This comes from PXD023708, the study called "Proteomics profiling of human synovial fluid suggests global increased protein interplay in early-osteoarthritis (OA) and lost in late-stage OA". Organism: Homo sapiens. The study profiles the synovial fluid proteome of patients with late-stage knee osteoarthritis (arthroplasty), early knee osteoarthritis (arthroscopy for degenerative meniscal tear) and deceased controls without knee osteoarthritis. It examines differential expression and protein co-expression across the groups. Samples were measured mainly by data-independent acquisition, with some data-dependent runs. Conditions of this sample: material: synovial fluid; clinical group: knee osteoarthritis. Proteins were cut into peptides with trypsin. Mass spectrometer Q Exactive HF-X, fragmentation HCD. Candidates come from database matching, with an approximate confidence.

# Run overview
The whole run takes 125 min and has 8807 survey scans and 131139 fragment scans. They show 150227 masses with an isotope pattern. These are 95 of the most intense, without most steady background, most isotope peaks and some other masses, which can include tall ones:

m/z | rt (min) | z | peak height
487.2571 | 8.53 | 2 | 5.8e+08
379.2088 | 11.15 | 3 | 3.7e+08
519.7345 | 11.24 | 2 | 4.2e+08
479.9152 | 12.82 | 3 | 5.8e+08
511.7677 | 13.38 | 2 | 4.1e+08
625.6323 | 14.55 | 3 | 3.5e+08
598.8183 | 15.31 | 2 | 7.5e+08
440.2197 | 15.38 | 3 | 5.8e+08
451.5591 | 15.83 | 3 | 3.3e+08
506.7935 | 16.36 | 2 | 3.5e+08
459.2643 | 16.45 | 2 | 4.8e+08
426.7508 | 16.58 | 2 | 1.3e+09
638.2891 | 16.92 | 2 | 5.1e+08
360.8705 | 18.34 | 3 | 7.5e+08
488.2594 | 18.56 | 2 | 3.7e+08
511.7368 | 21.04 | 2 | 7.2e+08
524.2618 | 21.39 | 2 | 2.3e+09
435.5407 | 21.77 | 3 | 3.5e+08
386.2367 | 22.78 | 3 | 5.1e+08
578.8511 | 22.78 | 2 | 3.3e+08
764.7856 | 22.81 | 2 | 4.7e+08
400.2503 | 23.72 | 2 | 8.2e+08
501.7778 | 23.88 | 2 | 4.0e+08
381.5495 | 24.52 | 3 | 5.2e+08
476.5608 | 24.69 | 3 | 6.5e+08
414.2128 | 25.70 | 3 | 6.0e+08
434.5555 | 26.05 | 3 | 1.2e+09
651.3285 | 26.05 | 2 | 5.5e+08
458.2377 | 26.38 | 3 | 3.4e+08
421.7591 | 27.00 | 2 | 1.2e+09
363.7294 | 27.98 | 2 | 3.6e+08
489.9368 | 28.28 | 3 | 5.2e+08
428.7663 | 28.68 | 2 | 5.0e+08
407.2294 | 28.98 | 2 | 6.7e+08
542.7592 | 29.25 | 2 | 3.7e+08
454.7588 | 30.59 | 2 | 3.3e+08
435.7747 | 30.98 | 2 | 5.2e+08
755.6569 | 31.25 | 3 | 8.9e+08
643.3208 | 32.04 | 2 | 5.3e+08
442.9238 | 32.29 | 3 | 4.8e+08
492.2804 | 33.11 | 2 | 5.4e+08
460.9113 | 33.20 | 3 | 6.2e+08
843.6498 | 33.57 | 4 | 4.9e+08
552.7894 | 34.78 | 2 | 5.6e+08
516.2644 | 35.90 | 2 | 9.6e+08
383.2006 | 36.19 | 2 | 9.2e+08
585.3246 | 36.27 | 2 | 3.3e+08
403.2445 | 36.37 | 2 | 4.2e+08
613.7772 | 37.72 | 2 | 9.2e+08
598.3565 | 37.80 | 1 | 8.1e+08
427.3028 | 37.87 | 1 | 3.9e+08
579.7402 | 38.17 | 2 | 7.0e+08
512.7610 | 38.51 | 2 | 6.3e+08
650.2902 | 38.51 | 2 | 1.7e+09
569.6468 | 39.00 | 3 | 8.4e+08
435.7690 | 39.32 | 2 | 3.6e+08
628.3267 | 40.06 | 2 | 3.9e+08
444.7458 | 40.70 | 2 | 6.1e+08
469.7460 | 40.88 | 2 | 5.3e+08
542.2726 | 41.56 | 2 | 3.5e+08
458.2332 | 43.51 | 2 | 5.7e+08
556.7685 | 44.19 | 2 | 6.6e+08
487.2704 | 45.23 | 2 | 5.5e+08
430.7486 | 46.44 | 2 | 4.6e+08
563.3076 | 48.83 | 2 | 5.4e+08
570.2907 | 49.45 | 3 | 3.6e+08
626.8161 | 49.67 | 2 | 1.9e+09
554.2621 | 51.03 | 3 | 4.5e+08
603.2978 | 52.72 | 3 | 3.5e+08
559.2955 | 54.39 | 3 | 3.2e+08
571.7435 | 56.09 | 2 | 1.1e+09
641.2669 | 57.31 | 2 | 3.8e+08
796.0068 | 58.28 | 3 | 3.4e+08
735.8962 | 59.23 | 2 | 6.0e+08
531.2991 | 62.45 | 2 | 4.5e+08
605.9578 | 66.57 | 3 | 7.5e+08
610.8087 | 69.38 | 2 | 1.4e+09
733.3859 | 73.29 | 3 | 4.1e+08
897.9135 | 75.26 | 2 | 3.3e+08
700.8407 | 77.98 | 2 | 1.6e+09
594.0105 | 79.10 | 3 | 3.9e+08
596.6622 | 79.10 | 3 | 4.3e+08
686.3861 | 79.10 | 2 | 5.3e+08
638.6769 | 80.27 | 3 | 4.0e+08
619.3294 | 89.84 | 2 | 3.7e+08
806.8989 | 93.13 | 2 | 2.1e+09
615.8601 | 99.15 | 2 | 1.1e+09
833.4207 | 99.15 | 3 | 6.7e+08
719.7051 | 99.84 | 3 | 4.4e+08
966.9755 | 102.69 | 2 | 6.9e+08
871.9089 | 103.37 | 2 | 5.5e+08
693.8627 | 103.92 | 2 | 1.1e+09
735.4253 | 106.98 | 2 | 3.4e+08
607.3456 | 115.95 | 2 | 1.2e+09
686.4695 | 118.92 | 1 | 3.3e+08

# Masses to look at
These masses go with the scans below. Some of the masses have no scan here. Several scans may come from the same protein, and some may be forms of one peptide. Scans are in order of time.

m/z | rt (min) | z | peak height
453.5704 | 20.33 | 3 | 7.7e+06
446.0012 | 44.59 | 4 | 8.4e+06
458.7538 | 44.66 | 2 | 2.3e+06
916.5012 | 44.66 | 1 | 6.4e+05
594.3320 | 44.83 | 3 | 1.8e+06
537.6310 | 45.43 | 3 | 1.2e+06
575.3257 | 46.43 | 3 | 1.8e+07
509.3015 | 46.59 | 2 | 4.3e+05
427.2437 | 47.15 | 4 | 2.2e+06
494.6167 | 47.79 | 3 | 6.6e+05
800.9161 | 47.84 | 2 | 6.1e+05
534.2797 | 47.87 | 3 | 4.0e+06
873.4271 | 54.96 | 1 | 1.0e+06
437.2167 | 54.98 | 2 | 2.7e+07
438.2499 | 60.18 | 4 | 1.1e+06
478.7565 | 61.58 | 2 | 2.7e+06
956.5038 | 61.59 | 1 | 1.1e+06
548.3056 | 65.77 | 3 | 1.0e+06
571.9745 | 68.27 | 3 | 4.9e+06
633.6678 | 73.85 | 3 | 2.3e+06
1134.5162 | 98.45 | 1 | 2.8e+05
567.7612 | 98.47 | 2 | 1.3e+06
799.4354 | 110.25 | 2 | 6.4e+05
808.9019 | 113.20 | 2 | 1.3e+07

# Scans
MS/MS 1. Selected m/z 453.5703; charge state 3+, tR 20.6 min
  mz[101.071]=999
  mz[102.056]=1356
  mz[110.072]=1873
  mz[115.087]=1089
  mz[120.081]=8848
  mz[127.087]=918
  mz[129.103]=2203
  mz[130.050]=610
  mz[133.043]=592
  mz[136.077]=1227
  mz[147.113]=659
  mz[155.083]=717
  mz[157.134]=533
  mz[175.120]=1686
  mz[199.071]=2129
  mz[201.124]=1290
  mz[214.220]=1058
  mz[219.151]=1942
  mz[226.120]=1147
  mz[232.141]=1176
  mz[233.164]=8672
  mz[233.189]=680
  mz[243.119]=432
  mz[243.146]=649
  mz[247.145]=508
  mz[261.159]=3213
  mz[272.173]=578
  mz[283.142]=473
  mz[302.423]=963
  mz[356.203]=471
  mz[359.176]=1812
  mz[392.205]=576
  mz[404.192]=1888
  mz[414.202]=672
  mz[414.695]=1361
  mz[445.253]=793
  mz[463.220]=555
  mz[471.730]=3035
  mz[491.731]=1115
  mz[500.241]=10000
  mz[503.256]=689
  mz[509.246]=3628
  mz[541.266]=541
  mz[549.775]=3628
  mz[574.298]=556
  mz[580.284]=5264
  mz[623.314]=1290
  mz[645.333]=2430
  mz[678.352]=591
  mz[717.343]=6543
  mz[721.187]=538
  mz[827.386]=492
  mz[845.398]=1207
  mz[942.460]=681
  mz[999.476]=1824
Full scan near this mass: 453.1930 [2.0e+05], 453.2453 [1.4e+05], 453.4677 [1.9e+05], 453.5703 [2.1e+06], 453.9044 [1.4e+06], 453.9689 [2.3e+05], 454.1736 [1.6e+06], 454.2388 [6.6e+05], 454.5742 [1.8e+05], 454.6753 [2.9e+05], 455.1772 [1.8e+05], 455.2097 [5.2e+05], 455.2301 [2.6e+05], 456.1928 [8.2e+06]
Proposed peptides:
1) IFVGPQHAGNYR - 99%
Ion assignments: 500.241 [y9²⁺] | 120.081 [F immonium] | 233.164 [a2] | 717.343 [y6] | 580.284 [y5] | 509.246 [y4] | 549.775 [y10²⁺] | 261.159 [b2] | 471.730 [y8²⁺] | 219.151 [internal FV-CO] | 110.072 [H immonium] | 999.476 [y9] | 359.176 [y6²⁺] | 175.120 [y1] | 414.695 [y7-NH3²⁺] | 623.314 [y11²⁺] | 136.077 [Y immonium] | 845.398 [y7] | 226.120 [internal PQ] | 491.731 [y9-NH3²⁺] | 101.071 [Q immonium] | 127.087 [internal GP-CO] | 155.083 [internal GP] | 942.460 [y8] | 243.146 [b2-H2O] | 463.220 [y8-NH3²⁺] | 541.266 [y10-NH3²⁺] | 247.145 [internal FV] | 283.142 [internal GPQ]

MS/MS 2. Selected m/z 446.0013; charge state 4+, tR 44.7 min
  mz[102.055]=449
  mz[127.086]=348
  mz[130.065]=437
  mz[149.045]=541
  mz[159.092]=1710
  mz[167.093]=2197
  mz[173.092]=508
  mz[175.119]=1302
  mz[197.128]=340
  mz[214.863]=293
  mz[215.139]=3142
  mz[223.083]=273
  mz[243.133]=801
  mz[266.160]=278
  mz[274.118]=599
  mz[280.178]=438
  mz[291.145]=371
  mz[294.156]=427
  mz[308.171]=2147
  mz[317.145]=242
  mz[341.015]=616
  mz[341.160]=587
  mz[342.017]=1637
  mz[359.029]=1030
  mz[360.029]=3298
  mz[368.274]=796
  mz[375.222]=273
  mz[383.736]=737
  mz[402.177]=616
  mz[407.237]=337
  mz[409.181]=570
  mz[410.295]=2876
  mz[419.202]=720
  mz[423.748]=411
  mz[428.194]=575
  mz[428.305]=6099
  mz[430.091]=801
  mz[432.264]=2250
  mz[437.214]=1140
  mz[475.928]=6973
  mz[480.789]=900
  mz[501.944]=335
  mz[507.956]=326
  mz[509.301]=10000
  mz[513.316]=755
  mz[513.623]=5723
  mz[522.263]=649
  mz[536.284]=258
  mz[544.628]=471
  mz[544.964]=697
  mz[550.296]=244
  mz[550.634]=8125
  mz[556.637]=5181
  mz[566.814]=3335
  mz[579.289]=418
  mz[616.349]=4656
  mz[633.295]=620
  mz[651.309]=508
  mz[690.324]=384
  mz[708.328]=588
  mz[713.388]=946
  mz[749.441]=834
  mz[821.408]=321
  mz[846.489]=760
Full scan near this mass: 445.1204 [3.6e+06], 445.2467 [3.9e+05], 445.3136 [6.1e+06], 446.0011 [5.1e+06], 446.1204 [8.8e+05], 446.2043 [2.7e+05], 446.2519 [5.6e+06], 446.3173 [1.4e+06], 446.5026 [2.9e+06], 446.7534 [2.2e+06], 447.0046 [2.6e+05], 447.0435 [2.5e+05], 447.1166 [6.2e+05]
Proposed peptides:
1) LELH(cam)VDGPPPRPQLR - 90%
Ion assignments: 509.301 [y9²⁺] | 475.928 [y12³⁺] | 513.623 [y13³⁺] | 556.637 [y14³⁺] | 616.349 [y11²⁺] | 566.814 [y10²⁺] | 215.139 [a2] | 432.264 [y7²⁺] | 308.171 [internal LH(cam)] | 175.119 [y1] | 437.214 [internal ELH(cam)] | 713.388 [y12²⁺] | 480.789 [y8²⁺] | 749.441 [y6-NH3] | 243.133 [b2] | 846.489 [y7-NH3] | 513.316 [y4] | 383.736 [y6²⁺] | 419.202 [internal ELH(cam)-H2O] | 522.263 [internal LH(cam)VD] | 409.181 [internal H(cam)VD] | 102.055 [E immonium] | 280.178 [internal LH(cam)-CO] | 294.156 [internal H(cam)V] | 423.748 [y7-NH3²⁺] | 407.237 [internal LH(cam)V] | 821.408 [b7] | 266.160 [internal H(cam)V-CO] | 375.222 [y6-NH3²⁺] | 536.284 [internal ELH(cam)V] | 550.296 [b4]

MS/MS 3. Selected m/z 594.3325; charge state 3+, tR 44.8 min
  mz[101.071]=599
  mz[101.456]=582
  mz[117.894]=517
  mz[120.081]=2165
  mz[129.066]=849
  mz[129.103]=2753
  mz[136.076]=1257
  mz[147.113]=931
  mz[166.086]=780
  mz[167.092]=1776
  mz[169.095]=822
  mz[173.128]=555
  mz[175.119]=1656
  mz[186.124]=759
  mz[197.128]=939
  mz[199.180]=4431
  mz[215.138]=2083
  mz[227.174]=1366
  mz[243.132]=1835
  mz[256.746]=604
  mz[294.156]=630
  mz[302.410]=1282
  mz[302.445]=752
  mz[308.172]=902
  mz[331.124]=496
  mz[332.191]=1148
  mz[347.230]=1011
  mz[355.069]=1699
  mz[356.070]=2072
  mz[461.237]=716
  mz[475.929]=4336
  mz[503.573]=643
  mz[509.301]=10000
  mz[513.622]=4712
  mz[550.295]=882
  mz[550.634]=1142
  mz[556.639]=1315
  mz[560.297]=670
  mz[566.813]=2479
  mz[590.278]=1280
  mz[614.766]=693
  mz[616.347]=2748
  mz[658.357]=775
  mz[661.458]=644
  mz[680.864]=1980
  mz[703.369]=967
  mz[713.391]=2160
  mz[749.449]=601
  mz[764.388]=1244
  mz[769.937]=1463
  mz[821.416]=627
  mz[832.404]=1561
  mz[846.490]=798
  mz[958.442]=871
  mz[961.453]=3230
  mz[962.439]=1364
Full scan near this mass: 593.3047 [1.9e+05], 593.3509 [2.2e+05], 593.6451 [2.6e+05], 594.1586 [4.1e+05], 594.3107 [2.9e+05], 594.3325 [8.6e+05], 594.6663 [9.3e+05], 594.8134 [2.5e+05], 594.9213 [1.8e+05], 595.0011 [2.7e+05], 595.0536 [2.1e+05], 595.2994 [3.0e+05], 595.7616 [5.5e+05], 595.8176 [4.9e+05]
Same neutral mass as scan 2, in a different charge state and at about the same time. Shared peaks include that scan's y1, y9²⁺, y10²⁺, y11²⁺, y12²⁺, y12³⁺, y13³⁺ and y14³⁺.
Proposed peptides:
1) LELH(cam)VDGPPPRPQLR - 90%
Ion assignments: 509.301 [y9²⁺] | 513.622 [y13³⁺] | 475.929 [y12³⁺] | 616.347 [y11²⁺] | 566.813 [y10²⁺] | 713.391 [y12²⁺] | 215.138 [a2] | 243.132 [b2] | 175.119 [y1] | 769.937 [y13²⁺] | 556.639 [y14³⁺] | 764.388 [b6] | 550.295 [b4] | 846.490 [y7-NH3] | 821.416 [b7] | 749.449 [y6-NH3] | 101.071 [Q immonium]

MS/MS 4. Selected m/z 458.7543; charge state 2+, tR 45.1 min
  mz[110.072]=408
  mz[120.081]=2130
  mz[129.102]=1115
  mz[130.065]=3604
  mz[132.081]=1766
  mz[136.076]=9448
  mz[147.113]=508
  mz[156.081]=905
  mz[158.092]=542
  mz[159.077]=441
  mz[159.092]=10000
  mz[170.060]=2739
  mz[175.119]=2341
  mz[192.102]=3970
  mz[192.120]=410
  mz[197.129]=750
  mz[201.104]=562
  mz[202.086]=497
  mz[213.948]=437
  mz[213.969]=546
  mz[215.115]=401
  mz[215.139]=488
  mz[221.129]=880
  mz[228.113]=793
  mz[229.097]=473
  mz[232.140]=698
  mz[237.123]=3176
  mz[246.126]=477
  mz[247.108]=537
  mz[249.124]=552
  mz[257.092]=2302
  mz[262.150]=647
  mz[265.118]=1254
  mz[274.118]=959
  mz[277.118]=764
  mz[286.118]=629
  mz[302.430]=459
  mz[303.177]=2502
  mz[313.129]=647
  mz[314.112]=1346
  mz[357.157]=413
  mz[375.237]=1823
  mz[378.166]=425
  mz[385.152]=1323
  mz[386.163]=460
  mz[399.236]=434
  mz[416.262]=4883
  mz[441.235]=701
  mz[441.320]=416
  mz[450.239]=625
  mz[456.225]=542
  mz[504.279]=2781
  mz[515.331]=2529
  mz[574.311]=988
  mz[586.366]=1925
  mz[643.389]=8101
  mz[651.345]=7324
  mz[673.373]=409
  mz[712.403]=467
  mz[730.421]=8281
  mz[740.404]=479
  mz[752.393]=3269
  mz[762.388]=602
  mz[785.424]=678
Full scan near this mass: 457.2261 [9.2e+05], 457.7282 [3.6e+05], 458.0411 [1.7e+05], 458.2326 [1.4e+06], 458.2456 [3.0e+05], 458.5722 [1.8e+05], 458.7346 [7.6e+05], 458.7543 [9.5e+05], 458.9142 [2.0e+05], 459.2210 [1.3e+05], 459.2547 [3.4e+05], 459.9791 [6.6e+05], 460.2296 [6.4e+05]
Proposed peptides:
1) WSGAVLAGR - 99%
Ion assignments: 159.092 [W immonium] | 730.421 [y8] | 643.389 [y7] | 416.262 [y4] | 515.331 [y5] | 303.177 [y3] | 175.119 [y1] | 586.366 [y6] | 274.118 [b2] | 232.140 [y2] | 313.129 [b3-H2O] | 450.239 [p-NH3²⁺] | 158.092 [y1-NH3] | 246.126 [a2] | 712.403 [y8-H2O] | 399.236 [y4-NH3] | 215.115 [y2-NH3]

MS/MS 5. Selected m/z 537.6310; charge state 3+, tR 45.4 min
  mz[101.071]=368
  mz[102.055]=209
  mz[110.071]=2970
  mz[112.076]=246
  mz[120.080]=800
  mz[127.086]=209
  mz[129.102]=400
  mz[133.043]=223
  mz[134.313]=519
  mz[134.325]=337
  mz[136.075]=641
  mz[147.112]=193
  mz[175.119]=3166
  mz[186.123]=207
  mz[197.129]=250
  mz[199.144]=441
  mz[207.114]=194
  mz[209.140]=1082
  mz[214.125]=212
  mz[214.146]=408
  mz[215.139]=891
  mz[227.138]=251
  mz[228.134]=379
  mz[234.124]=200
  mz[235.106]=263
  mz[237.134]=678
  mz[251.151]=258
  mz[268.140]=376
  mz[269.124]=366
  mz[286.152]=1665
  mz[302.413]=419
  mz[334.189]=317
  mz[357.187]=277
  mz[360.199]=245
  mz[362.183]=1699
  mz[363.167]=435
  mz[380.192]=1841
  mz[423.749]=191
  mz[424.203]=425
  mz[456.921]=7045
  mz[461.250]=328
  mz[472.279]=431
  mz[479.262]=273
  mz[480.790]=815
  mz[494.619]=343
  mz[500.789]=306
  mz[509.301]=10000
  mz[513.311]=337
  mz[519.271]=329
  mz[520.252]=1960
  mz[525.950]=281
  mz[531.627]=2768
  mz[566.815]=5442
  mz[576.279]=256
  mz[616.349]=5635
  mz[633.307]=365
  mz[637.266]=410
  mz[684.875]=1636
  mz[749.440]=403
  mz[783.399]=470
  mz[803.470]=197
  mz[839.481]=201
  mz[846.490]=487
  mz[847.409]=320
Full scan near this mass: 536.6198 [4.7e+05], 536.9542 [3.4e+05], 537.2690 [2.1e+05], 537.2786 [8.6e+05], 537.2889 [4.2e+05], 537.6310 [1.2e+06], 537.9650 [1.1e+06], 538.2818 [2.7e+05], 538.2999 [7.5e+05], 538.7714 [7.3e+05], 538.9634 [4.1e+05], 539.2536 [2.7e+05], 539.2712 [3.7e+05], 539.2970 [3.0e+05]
Compared with scan 3, the neutral mass is about 170.10 Da lighter. The peaks in common include scan 3's y1, y9²⁺, y10²⁺ and y11²⁺. Shifted by that mass, divided by the ion's charge: scan 3's b4 to 380.192 (b3 here), y13²⁺ to 684.875 (y12²⁺ here), y13³⁺ to 456.921 (y12³⁺ here).
Proposed peptides:
1) ELHVDGPPPRPQLR - 99%
Ion assignments: 509.301 [y9²⁺] | 456.921 [y12³⁺] | 616.349 [y11²⁺] | 566.815 [y10²⁺] | 175.119 [y1] | 110.071 [H immonium] | 531.627 [p-H2O³⁺] | 380.192 [b3] | 362.183 [b3-H2O] | 684.875 [y12²⁺] | 209.140 [internal HV-CO] | 215.139 [a2] | 480.790 [y8²⁺] | 237.134 [internal HV] | 846.490 [y7-NH3] | 472.279 [y8-NH3²⁺] | 749.440 [y6-NH3] | 101.071 [Q immonium] | 494.619 [y13³⁺] | 513.311 [y4] | 461.250 [b4-H2O] | 500.789 [y9-NH3²⁺] | 479.262 [b4] | 251.151 [internal LH] | 576.279 [b5-H2O] | 102.055 [a1] | 423.749 [y7-NH3²⁺]

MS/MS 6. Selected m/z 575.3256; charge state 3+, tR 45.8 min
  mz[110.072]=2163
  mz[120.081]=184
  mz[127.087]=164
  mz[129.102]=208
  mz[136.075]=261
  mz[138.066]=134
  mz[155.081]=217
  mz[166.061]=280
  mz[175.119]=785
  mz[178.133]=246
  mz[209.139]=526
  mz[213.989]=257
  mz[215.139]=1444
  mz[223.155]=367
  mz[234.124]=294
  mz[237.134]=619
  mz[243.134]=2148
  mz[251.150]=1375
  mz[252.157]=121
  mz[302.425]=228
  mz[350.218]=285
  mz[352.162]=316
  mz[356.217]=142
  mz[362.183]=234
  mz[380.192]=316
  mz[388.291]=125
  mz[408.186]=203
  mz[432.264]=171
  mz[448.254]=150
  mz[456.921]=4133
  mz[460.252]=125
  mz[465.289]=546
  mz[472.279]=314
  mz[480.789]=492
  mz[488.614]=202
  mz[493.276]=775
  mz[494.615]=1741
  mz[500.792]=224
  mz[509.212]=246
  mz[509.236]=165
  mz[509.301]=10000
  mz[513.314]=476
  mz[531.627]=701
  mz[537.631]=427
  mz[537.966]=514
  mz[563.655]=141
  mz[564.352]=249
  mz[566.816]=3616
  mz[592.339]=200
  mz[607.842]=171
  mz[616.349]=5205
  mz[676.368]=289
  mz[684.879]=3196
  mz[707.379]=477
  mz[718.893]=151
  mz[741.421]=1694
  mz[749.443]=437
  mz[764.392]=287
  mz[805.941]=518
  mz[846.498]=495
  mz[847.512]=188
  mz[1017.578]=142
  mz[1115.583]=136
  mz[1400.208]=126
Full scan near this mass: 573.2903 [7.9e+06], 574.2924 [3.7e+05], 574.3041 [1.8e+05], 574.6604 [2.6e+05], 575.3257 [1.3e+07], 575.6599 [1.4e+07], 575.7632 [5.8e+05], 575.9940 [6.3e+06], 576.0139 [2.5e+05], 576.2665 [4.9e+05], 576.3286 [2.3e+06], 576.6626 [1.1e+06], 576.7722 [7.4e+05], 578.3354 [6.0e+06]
Against scan 3, this peptide measures about 57.02 Da lighter. The peaks in common include that scan's b2, y1, y9²⁺, y10²⁺ and y11²⁺. Shifted by that mass, divided by the ion's charge: scan 3's b4 to 493.276, b6 to 707.379, b7 to 764.392, y12²⁺ to 684.879, y12³⁺ to 456.921.
Proposed peptides:
1) LELHVDGPPPRPQLR - 99%
Ion assignments: 509.301 [y9²⁺] | 616.349 [y11²⁺] | 456.921 [y12³⁺] | 566.816 [y10²⁺] | 684.879 [y12²⁺] | 110.072 [H immonium] | 243.134 [b2] | 494.615 [y13³⁺] | 741.421 [y13²⁺] | 215.139 [a2] | 251.150 [internal LH] | 175.119 [y1] | 493.276 [b4] | 237.134 [internal HV] | 209.139 [internal HV-CO] | 805.941 [y14²⁺] | 537.966 [y14³⁺ M+1] | 846.498 [y7-NH3] | 480.789 [y8²⁺] | 707.379 [b6] | 513.314 [y4] | 749.443 [y6-NH3] | 537.631 [y14³⁺] | 223.155 [internal LH-CO] | 352.162 [internal HVD] | 380.192 [internal ELH] | 472.279 [y8-NH3²⁺] | 676.368 [y12-NH3²⁺] | 764.392 [b7] | 350.218 [internal LHV] | 564.352 [a5] | 362.183 [internal ELH-H2O] | 500.792 [y9-NH3²⁺] | 155.081 [internal GP] | 592.339 [b5] | 432.264 [y7²⁺] | 127.087 [internal GP-CO] | 718.893 [b13²⁺] | 356.217 [b3]

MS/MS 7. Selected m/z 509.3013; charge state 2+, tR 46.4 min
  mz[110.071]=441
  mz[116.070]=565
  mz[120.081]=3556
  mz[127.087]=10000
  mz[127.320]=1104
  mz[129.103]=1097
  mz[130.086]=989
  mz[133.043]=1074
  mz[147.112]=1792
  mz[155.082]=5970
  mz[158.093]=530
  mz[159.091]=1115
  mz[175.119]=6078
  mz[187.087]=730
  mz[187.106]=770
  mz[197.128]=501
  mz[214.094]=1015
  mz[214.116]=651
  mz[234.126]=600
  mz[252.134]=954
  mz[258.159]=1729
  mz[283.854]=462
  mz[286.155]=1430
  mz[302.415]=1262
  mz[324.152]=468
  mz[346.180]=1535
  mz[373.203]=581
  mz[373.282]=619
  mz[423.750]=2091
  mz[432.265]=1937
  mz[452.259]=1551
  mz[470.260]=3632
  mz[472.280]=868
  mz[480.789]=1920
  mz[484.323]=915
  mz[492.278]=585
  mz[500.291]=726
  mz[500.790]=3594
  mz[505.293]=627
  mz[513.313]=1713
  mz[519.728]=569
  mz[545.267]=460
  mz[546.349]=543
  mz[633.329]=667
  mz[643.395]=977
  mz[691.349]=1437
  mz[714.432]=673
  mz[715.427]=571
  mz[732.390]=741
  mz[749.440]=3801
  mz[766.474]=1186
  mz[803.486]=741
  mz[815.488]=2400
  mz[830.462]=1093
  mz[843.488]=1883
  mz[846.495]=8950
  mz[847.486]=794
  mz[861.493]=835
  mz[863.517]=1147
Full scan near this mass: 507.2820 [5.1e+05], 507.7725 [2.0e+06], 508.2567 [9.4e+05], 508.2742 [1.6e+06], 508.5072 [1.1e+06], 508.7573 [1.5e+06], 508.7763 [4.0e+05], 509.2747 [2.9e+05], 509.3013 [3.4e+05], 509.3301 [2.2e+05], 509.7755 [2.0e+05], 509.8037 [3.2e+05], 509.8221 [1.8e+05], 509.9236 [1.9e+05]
Against scan 5, the neutral mass is about 593.28 Da lighter. Recurring here: scan 5's y1, y4 and y8²⁺.
Proposed peptides:
1) GPPPRPQLR - 95%
Ion assignments: 127.087 [a2] | 846.495 [y7-NH3] | 175.119 [y1] | 155.082 [b2] | 749.440 [y6-NH3] | 500.790 [p-NH3²⁺] | 815.488 [a8] | 423.750 [y7-NH3²⁺] | 432.265 [y7²⁺] | 480.789 [y8²⁺] | 843.488 [b8] | 513.313 [y4] | 766.474 [y6] | 863.517 [y7] | 252.134 [b3] | 472.280 [y8-NH3²⁺] | 500.291 [p-H2O²⁺] | 505.293 [b5] | 234.126 [b3-H2O] | 158.093 [y1-NH3]

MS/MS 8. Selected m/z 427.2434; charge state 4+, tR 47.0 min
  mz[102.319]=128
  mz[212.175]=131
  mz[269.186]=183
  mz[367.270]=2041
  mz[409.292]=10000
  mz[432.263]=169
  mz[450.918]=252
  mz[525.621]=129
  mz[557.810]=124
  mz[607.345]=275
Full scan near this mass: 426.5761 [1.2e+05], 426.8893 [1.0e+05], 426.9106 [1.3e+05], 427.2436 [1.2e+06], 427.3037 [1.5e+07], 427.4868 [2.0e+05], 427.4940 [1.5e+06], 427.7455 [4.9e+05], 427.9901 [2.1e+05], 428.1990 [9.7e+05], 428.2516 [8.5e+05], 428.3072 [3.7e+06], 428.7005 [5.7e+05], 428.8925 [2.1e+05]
Proposed peptides:
1) LELHVD(-h2o)GPPPRPQLR - 35%
Ion assignments: 607.345 [y11²⁺] | 450.918 [y12³⁺] | 432.263 [y7²⁺] | 557.810 [y10²⁺]

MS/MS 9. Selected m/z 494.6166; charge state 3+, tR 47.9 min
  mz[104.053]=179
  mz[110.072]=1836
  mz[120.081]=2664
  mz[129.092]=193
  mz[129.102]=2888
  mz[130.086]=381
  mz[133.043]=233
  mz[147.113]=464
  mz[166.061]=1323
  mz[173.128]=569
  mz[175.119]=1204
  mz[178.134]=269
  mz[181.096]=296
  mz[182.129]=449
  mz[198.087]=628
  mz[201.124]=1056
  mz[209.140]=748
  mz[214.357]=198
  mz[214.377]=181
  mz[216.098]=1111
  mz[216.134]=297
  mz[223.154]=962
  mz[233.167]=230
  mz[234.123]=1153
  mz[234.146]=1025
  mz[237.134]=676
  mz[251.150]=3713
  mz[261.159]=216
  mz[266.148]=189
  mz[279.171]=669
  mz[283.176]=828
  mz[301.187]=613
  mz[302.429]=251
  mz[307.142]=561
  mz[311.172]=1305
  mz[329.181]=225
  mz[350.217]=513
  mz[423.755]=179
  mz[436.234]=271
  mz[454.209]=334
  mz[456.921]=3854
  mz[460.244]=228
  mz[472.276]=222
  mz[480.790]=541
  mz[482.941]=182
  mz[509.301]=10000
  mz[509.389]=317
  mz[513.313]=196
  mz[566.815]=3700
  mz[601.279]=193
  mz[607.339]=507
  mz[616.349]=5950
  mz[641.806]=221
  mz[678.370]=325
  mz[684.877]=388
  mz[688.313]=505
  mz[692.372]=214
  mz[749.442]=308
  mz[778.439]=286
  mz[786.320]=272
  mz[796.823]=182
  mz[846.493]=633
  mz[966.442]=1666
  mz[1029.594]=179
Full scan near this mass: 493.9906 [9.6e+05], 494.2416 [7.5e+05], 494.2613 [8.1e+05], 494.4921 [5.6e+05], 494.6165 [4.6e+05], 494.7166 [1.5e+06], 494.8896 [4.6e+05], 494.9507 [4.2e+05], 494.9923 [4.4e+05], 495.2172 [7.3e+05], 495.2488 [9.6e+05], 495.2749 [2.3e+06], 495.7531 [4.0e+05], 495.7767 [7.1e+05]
Compared with scan 5, the neutral mass is about 129.04 Da lighter. Shared peaks include scan 5's y1, y4, y8²⁺, y9²⁺, y10²⁺, y11²⁺, y12²⁺ and y12³⁺. Moved by the same mass: that scan's b3 to 251.150 (b2 here), b4 to 350.217 (b3 here).
Proposed peptides:
1) LHVDGPPPRPQLR - 99%
Ion assignments: 509.301 [y9²⁺] | 616.349 [y11²⁺] | 456.921 [y12³⁺] | 251.150 [b2] | 566.815 [y10²⁺] | 110.072 [H immonium] | 175.119 [y1] | 223.154 [a2] | 209.140 [internal HV-CO] | 237.134 [internal HV] | 846.493 [y7-NH3] | 480.790 [y8²⁺] | 350.217 [b3] | 607.339 [y11-H2O²⁺] | 684.877 [y12²⁺] | 749.442 [y6-NH3] | 472.276 [y8-NH3²⁺] | 513.313 [y4] | 423.755 [y7-NH3²⁺]

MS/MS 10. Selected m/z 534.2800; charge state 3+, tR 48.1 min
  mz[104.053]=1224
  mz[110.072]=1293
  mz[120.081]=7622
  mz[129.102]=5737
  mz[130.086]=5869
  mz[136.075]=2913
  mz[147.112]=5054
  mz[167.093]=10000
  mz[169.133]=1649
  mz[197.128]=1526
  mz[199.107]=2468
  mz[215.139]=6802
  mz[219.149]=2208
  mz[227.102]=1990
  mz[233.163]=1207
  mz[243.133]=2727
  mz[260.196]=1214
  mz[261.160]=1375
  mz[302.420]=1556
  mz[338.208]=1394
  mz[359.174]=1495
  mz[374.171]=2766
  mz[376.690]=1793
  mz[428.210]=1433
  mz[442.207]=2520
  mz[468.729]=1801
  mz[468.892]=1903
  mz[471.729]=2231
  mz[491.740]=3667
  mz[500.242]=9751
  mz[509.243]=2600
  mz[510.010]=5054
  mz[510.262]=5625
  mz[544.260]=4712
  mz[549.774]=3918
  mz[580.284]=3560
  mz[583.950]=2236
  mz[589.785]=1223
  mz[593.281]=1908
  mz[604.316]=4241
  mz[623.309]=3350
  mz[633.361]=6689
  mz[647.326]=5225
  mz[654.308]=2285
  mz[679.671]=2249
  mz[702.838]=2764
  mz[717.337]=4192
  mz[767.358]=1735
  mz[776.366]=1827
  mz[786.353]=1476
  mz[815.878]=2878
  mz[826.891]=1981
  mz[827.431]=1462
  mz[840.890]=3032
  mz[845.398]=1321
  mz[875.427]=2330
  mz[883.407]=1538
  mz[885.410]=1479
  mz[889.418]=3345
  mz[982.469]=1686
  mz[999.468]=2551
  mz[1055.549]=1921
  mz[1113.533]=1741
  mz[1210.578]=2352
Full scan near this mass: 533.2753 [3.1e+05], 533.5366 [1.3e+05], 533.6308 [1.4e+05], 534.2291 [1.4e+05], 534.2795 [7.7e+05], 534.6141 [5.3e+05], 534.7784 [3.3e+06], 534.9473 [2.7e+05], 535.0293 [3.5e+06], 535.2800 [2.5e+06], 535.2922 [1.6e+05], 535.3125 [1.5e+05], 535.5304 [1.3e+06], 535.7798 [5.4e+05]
Compared with scan 1, this peptide measures about 242.13 Da heavier. Recurring here: that scan's y6, y6²⁺, y7, y8²⁺, y9, y9²⁺, y10²⁺ and y11²⁺.
Proposed peptides:
1) ELIFVGPQHAGNYR - 99%
Ion assignments: 500.242 [y9²⁺] | 120.081 [F immonium] | 215.139 [a2] | 717.337 [y6] | 549.774 [y10²⁺] | 580.284 [y5] | 623.309 [y11²⁺] | 136.075 [Y immonium] | 243.133 [b2] | 509.243 [y4] | 999.468 [y9] | 471.729 [y8²⁺] | 359.174 [y6²⁺] | 338.208 [b3-H2O] | 845.398 [y7] | 110.072 [H immonium]

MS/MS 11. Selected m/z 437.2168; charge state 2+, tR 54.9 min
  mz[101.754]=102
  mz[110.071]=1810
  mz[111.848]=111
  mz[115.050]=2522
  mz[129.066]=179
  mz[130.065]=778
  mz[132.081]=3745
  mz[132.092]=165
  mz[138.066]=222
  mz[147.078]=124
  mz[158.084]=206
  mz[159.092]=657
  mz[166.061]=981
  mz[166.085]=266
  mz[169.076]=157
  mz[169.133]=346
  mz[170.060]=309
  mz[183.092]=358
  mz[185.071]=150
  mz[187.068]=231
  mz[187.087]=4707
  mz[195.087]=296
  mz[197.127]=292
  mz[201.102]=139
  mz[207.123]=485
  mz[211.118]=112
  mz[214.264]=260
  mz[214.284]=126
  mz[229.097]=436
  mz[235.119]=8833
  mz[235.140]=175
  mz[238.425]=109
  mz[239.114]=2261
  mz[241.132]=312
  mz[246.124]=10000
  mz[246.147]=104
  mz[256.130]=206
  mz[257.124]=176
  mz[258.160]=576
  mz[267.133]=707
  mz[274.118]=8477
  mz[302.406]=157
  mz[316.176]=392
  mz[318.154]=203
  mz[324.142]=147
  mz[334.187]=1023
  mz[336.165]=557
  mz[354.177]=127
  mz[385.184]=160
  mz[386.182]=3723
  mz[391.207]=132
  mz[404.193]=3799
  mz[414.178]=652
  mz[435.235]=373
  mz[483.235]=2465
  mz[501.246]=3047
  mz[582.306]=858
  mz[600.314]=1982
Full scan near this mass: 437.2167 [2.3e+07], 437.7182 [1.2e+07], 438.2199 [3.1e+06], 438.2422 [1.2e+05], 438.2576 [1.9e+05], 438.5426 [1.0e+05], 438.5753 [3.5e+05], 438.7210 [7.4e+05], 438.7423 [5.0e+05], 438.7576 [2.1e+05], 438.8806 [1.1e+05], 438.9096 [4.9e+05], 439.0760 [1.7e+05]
Proposed peptides:
1) SWVPHTF - 95%
Ion assignments: 246.124 [a2] | 235.119 [internal PH] | 274.118 [b2] | 404.193 [y3] | 386.182 [y3-H2O] | 501.246 [y4] | 483.235 [y4-H2O] | 239.114 [internal HT] | 600.314 [y5] | 110.071 [H immonium] | 334.187 [internal VPH] | 582.306 [y5-H2O] | 267.133 [y2] | 159.092 [W immonium] | 336.165 [internal PHT] | 207.123 [internal PH-CO] | 435.235 [internal VPHT] | 169.133 [internal VP-CO] | 197.127 [internal VP] | 166.085 [y1] | 318.154 [internal PHT-H2O] | 211.118 [internal HT-CO]

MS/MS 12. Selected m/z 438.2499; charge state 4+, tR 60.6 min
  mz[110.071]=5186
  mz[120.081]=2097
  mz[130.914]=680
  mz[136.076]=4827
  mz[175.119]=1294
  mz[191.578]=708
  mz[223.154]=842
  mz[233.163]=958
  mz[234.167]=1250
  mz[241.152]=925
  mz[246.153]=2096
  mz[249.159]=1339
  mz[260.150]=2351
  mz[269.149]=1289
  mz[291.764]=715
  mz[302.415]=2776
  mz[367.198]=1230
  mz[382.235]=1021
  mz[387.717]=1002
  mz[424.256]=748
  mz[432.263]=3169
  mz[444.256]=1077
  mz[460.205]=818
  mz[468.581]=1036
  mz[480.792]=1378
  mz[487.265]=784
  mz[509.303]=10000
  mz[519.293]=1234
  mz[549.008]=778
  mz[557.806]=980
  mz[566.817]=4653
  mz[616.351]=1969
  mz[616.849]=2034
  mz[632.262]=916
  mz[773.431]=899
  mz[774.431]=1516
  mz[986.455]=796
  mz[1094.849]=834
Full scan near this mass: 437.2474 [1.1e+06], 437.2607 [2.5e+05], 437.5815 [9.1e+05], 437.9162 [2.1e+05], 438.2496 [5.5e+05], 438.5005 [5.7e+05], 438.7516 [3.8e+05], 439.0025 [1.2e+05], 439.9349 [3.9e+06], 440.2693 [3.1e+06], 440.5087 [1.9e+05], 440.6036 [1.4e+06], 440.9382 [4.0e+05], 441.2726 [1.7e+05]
Relative to scan 6, this peptide measures about 26.02 Da heavier. Shared peaks include that scan's y1, y7²⁺, y8²⁺, y9²⁺, y10²⁺ and y11²⁺. Shifted by that mass: scan 6's b2 to 269.149, b3 to 382.235, b4 to 519.293.
Proposed peptides:
1) (+26)-LELHVDGPPPRPQLR - 85%
Ion assignments: 509.303 [y9²⁺] | 110.071 [H immonium] | 566.817 [y10²⁺] | 432.263 [y7²⁺] | 260.150 [b4²⁺] | 616.849 [y11²⁺ M+1] | 616.351 [y11²⁺] | 480.792 [y8²⁺] | 175.119 [y1] | 269.149 [b2] | 519.293 [b4] | 367.198 [b6²⁺] | 382.235 [b3] | 557.806 [y10-H2O²⁺] | 241.152 [a2]

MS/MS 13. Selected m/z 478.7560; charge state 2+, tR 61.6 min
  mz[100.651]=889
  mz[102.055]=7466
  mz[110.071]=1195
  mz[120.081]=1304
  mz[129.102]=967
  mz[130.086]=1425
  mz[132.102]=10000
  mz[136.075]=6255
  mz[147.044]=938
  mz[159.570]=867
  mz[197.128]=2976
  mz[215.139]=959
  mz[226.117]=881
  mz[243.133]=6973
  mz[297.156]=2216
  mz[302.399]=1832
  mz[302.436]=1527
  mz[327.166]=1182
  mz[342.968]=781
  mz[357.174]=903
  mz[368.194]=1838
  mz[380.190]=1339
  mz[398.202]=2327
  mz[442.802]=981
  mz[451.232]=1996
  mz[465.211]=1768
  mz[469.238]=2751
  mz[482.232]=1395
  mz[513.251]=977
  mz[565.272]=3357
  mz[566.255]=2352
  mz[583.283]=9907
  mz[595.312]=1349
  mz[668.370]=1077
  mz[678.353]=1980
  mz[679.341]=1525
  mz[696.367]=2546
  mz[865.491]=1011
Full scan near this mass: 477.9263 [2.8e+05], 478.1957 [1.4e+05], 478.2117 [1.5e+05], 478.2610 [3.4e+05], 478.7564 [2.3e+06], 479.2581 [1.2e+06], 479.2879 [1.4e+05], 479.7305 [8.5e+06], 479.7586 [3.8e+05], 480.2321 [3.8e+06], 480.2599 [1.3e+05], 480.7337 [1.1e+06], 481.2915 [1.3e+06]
Proposed peptides:
1) TPGAAANLEL - 99%
Ion assignments: 132.102 [y1] | 583.283 [b7] | 102.055 [E immonium] | 243.133 [y2-H2O] | 565.272 [b7-H2O] | 469.238 [b6] | 696.367 [b8] | 566.255 [b7-NH3] | 398.202 [b5] | 297.156 [internal PGAA] | 451.232 [b6-H2O] | 678.353 [b8-H2O] | 368.194 [internal PGAAA] | 679.341 [b8-NH3] | 482.232 [internal PGAAAN] | 380.190 [b5-H2O] | 327.166 [b4] | 668.370 [a8] | 357.174 [internal NLE] | 226.117 [internal PGA]

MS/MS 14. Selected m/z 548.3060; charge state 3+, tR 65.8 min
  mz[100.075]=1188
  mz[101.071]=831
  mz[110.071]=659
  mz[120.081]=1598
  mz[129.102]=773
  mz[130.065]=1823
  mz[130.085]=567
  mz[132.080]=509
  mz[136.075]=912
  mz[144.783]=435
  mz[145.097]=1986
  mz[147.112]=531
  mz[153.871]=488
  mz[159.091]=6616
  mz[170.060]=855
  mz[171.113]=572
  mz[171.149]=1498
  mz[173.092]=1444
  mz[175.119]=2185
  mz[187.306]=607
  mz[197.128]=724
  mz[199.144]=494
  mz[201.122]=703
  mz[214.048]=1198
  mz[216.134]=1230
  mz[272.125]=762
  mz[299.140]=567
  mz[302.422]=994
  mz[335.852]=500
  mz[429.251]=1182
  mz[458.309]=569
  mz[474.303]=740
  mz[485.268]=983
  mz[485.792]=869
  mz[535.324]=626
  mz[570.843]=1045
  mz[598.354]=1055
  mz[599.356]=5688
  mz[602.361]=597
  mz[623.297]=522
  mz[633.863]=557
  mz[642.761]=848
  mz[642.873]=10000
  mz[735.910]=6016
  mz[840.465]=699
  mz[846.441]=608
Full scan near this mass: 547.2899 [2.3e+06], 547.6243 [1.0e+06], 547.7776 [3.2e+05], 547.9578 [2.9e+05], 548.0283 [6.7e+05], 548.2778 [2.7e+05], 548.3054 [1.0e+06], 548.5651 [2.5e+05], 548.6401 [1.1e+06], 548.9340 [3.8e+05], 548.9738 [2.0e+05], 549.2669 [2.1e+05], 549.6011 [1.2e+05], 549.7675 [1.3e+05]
Proposed peptides:
1) ATWSGAVLAGRDAVLR - 99%
Ion assignments: 642.873 [y13²⁺] | 159.091 [W immonium] | 735.910 [y14²⁺] | 599.356 [y12²⁺] | 175.119 [y1] | 145.097 [a2] | 173.092 [b2] | 429.251 [y8²⁺] | 570.843 [y11²⁺] | 485.792 [y9²⁺] | 840.465 [y8-NH3] | 535.324 [y10²⁺] | 171.113 [internal AV] | 458.309 [y4] | 633.863 [y13-H2O²⁺]

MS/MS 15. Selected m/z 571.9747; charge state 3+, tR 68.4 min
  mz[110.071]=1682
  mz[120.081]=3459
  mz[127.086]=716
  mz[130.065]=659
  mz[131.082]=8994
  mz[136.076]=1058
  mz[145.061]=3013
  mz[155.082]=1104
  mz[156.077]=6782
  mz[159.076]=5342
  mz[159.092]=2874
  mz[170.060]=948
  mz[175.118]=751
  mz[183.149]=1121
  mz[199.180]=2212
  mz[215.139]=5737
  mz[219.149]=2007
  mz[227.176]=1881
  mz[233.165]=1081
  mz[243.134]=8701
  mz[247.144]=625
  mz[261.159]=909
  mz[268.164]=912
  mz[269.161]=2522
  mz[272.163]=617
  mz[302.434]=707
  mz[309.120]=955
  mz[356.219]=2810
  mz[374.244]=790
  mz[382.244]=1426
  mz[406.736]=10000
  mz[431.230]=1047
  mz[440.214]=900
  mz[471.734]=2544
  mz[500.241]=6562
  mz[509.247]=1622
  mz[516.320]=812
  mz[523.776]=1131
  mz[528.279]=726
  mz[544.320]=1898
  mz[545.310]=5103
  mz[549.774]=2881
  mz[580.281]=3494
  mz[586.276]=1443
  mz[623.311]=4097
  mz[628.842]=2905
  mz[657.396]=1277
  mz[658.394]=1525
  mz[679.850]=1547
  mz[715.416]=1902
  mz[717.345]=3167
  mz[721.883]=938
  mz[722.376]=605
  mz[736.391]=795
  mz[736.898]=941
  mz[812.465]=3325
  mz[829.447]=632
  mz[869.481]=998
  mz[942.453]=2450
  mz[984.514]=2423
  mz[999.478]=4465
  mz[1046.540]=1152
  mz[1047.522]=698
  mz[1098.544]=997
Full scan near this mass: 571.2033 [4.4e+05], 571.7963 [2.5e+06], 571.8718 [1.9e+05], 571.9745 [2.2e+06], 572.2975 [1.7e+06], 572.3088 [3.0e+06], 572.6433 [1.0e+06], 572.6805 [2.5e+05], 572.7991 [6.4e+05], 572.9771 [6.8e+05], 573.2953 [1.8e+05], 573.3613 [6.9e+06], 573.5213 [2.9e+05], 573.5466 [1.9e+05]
Compared with scan 10, the neutral mass is about 113.08 Da heavier. Shared peaks include that scan's y4, y5, y6, y8²⁺, y9, y9²⁺, y10²⁺ and y11²⁺. Shifted by that mass: that scan's b2 to 356.219 (b3 here).
Proposed peptides:
1) LELIFVGPQHAGNYR - 99%
Ion assignments: 243.134 [b2] | 500.241 [y9²⁺] | 215.139 [a2] | 999.478 [y9] | 623.311 [y11²⁺] | 580.281 [y5] | 120.081 [F immonium] | 717.345 [y6] | 549.774 [y10²⁺] | 356.219 [b3] | 471.734 [y8²⁺] | 942.453 [y8] | 110.071 [H immonium] | 509.247 [y4] | 679.850 [y12²⁺] | 136.076 [Y immonium] | 1098.544 [y10] | 736.898 [y13²⁺ M+1] | 736.391 [y13²⁺] | 374.244 [internal LIF] | 175.118 [y1]

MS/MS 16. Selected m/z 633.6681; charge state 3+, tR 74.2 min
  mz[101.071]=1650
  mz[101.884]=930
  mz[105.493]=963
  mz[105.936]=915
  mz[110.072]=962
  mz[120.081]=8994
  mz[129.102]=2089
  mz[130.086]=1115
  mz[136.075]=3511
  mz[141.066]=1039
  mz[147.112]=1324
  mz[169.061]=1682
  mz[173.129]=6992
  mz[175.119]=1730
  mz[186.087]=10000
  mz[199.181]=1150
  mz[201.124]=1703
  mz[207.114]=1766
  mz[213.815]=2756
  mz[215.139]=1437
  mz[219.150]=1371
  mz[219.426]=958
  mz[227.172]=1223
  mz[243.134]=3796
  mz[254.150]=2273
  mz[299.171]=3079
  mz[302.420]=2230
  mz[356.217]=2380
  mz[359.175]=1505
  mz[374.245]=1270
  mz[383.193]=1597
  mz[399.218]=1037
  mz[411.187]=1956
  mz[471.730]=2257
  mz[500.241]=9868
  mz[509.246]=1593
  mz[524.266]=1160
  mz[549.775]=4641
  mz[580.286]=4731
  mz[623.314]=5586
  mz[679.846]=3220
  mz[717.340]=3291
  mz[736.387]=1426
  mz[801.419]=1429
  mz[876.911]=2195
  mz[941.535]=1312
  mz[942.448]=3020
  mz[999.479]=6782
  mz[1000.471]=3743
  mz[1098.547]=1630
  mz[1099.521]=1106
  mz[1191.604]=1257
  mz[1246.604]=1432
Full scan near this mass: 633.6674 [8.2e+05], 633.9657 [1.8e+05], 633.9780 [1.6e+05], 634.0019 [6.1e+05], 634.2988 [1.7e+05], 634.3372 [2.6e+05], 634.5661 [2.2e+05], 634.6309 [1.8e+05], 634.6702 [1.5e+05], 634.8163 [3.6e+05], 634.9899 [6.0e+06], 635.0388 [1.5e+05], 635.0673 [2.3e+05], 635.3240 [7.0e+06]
Relative to scan 15, the neutral mass is about 185.08 Da heavier. The peaks in common include that scan's y8²⁺, y9, y9²⁺, y10, y10²⁺, y11²⁺, y12²⁺ and y13²⁺.
Proposed peptides:
1) ANLELIFVGPQHAGNYR - 99%
Ion assignments: 186.087 [b2] | 500.241 [y9²⁺] | 120.081 [F immonium] | 999.479 [y9] | 623.314 [y11²⁺] | 580.286 [y5] | 549.775 [y10²⁺] | 243.134 [internal LE] | 136.075 [Y immonium] | 717.340 [y6] | 679.846 [y12²⁺] | 299.171 [b3] | 942.448 [y8] | 356.217 [internal LEL] | 254.150 [internal VGP] | 471.730 [y8²⁺] | 411.187 [b4-NH3] | 175.119 [y1] | 169.061 [b2-NH3] | 101.071 [Q immonium] | 1098.547 [y10] | 509.246 [y4] | 359.175 [y6²⁺] | 215.139 [internal LE-CO] | 736.387 [y13²⁺] | 374.245 [internal LIF] | 524.266 [b5-NH3] | 110.072 [H immonium]

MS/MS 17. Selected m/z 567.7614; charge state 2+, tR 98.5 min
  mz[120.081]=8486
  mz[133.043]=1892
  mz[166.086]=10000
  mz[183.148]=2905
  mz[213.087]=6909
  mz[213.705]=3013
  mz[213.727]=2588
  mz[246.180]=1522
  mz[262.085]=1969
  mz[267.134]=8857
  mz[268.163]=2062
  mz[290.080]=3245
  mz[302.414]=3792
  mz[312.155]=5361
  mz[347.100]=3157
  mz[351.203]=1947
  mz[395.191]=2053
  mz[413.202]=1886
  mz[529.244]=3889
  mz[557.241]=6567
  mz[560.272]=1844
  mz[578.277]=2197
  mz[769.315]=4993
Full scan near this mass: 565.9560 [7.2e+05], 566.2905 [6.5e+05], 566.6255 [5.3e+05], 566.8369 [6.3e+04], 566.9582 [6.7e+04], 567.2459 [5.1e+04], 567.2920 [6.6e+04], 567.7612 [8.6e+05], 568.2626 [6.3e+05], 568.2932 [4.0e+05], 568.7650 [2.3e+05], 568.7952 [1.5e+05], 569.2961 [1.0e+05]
Proposed peptides:
1) C(cam)EGPIPDVTF - 99%
Ion assignments: 166.086 [y1] | 267.134 [y2] | 120.081 [F immonium] | 213.087 [internal PD] | 557.241 [b5] | 312.155 [internal PDV] | 769.315 [b7] | 529.244 [a5] | 290.080 [b2] | 347.100 [b3] | 578.277 [y5] | 268.163 [internal GPI] | 262.085 [a2] | 133.043 [a1] | 413.202 [internal PDVT] | 560.272 [y5-H2O]

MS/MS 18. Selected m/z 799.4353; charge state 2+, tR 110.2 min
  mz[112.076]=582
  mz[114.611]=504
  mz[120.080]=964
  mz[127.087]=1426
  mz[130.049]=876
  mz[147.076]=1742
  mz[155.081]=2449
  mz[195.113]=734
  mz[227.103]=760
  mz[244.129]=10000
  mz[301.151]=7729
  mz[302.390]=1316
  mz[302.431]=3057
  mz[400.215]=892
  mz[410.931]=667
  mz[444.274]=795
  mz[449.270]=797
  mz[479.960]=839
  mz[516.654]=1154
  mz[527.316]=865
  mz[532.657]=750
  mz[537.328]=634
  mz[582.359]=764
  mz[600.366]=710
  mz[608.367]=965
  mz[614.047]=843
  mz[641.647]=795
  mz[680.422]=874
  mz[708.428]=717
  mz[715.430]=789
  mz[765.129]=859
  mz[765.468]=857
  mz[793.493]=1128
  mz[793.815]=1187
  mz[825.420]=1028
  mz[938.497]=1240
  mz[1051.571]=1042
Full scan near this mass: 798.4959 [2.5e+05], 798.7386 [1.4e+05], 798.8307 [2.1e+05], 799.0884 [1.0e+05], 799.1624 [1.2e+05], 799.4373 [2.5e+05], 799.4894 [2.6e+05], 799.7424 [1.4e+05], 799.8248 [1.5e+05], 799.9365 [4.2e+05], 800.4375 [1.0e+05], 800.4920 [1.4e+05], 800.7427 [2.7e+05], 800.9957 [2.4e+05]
Proposed peptides:
1) TPGAAANLELIFVGPQ - 90%
Ion assignments: 244.129 [y2] | 301.151 [y3] | 155.081 [internal PG] | 147.076 [y1] | 127.087 [internal PG-CO] | 938.497 [b10] | 1051.571 [b11] | 825.420 [b9] | 120.080 [F immonium] | 400.215 [y4] | 130.049 [y1-NH3] | 227.103 [y2-NH3]

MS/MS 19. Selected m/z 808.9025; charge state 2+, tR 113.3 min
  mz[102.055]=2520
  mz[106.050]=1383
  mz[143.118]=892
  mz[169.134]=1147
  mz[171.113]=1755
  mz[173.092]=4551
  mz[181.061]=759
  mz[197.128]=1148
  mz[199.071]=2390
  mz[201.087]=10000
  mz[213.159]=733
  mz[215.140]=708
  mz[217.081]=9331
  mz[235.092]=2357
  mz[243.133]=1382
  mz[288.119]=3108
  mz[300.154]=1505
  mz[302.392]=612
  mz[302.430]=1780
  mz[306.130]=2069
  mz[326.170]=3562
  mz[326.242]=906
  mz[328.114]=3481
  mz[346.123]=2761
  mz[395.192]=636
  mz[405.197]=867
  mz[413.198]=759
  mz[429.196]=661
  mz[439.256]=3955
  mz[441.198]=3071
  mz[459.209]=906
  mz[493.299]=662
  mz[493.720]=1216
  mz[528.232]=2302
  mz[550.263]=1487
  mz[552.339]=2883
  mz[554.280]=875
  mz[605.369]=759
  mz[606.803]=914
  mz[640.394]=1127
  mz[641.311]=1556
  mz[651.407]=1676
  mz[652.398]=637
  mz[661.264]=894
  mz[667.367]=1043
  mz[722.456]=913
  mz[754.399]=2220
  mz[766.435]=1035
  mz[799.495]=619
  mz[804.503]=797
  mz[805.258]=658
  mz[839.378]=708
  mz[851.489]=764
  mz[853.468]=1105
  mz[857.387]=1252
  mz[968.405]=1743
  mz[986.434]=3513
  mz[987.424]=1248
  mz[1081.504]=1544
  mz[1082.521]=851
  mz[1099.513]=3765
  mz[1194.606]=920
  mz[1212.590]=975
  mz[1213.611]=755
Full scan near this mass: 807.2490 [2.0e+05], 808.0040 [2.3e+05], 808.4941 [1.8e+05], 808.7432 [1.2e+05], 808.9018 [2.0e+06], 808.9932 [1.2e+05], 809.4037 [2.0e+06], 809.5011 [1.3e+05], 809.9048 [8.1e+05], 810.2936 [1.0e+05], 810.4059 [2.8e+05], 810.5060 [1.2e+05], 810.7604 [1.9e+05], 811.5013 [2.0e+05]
Proposed peptides:
1) ESELSDPVELLVAES - 99%
Ion assignments: 201.087 [internal AE] | 217.081 [b2] | 173.092 [internal AE-CO] | 439.256 [internal PVEL] | 1099.513 [b10] | 326.170 [internal PVE] | 986.434 [b9] | 328.114 [b3-H2O] | 288.119 [y3-H2O] | 441.198 [b4-H2O] | 552.339 [internal PVELL] | 346.123 [b3] | 102.055 [a1] | 199.071 [b2-H2O] | 235.092 [y2] | 528.232 [b5-H2O] | 306.130 [y3] | 171.113 [internal VA] | 651.407 [internal PVELLV] | 1081.504 [b10-H2O] | 300.154 [internal VAE] | 106.050 [y1] | 243.133 [internal EL] | 857.387 [b8] | 197.128 [internal PV] | 169.134 [internal PV-CO] | 1212.590 [b11] | 326.242 [internal LLV] | 459.209 [b4] | 661.264 [b6] | 143.118 [internal VA-CO] | 405.197 [y4] | 213.159 [internal LV] | 215.140 [internal EL-CO] | 839.378 [b8-H2O]

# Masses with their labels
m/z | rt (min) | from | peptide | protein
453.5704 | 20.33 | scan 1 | IFVGPQHAGNYR | A1BG
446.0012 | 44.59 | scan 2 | LELH(cam)VDGPPPRPQLR | A1BG
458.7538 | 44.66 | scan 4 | WSGAVLAGR | A1BG
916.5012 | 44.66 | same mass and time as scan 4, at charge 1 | WSGAVLAGR | A1BG
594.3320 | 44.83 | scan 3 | LELH(cam)VDGPPPRPQLR | A1BG
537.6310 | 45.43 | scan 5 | ELHVDGPPPRPQLR | A1BG
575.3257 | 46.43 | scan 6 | LELHVDGPPPRPQLR | A1BG
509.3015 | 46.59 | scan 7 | GPPPRPQLR | A1BG
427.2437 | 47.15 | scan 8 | LELHVD(-h2o)GPPPRPQLR (only a guess) | A1BG, if the peptide is right
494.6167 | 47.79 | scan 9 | LHVDGPPPRPQLR | A1BG
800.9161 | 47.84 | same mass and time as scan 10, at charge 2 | ELIFVGPQHAGNYR | A1BG
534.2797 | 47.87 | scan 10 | ELIFVGPQHAGNYR | A1BG
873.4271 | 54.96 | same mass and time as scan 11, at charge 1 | SWVPHTF | A1BG
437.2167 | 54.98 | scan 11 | SWVPHTF | A1BG
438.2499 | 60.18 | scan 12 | (+26)-LELHVDGPPPRPQLR | A1BG
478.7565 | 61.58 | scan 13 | TPGAAANLEL | A1BG
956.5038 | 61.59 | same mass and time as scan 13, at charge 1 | TPGAAANLEL | A1BG
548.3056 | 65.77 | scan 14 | ATWSGAVLAGRDAVLR | A1BG
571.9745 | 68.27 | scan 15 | LELIFVGPQHAGNYR | A1BG
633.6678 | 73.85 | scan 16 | ANLELIFVGPQHAGNYR | A1BG
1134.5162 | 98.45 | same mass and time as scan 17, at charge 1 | C(cam)EGPIPDVTF | A1BG
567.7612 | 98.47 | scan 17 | C(cam)EGPIPDVTF | A1BG
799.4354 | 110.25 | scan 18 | TPGAAANLELIFVGPQ | A1BG
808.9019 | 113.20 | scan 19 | ESELSDPVELLVAES | A1BG

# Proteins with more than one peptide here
- Scans 1, 2, 3, 4, 5, 6, 7, 9, 10, 11, 12, 13, 14, 15, 16, 17, 18 and 19: 15 peptides of Alpha-1B-glycoprotein (A1BG, P04217). These scans cover residues 392-432, 448-469 and 474-495 of its 495 residues. Scan 8 may belong here too.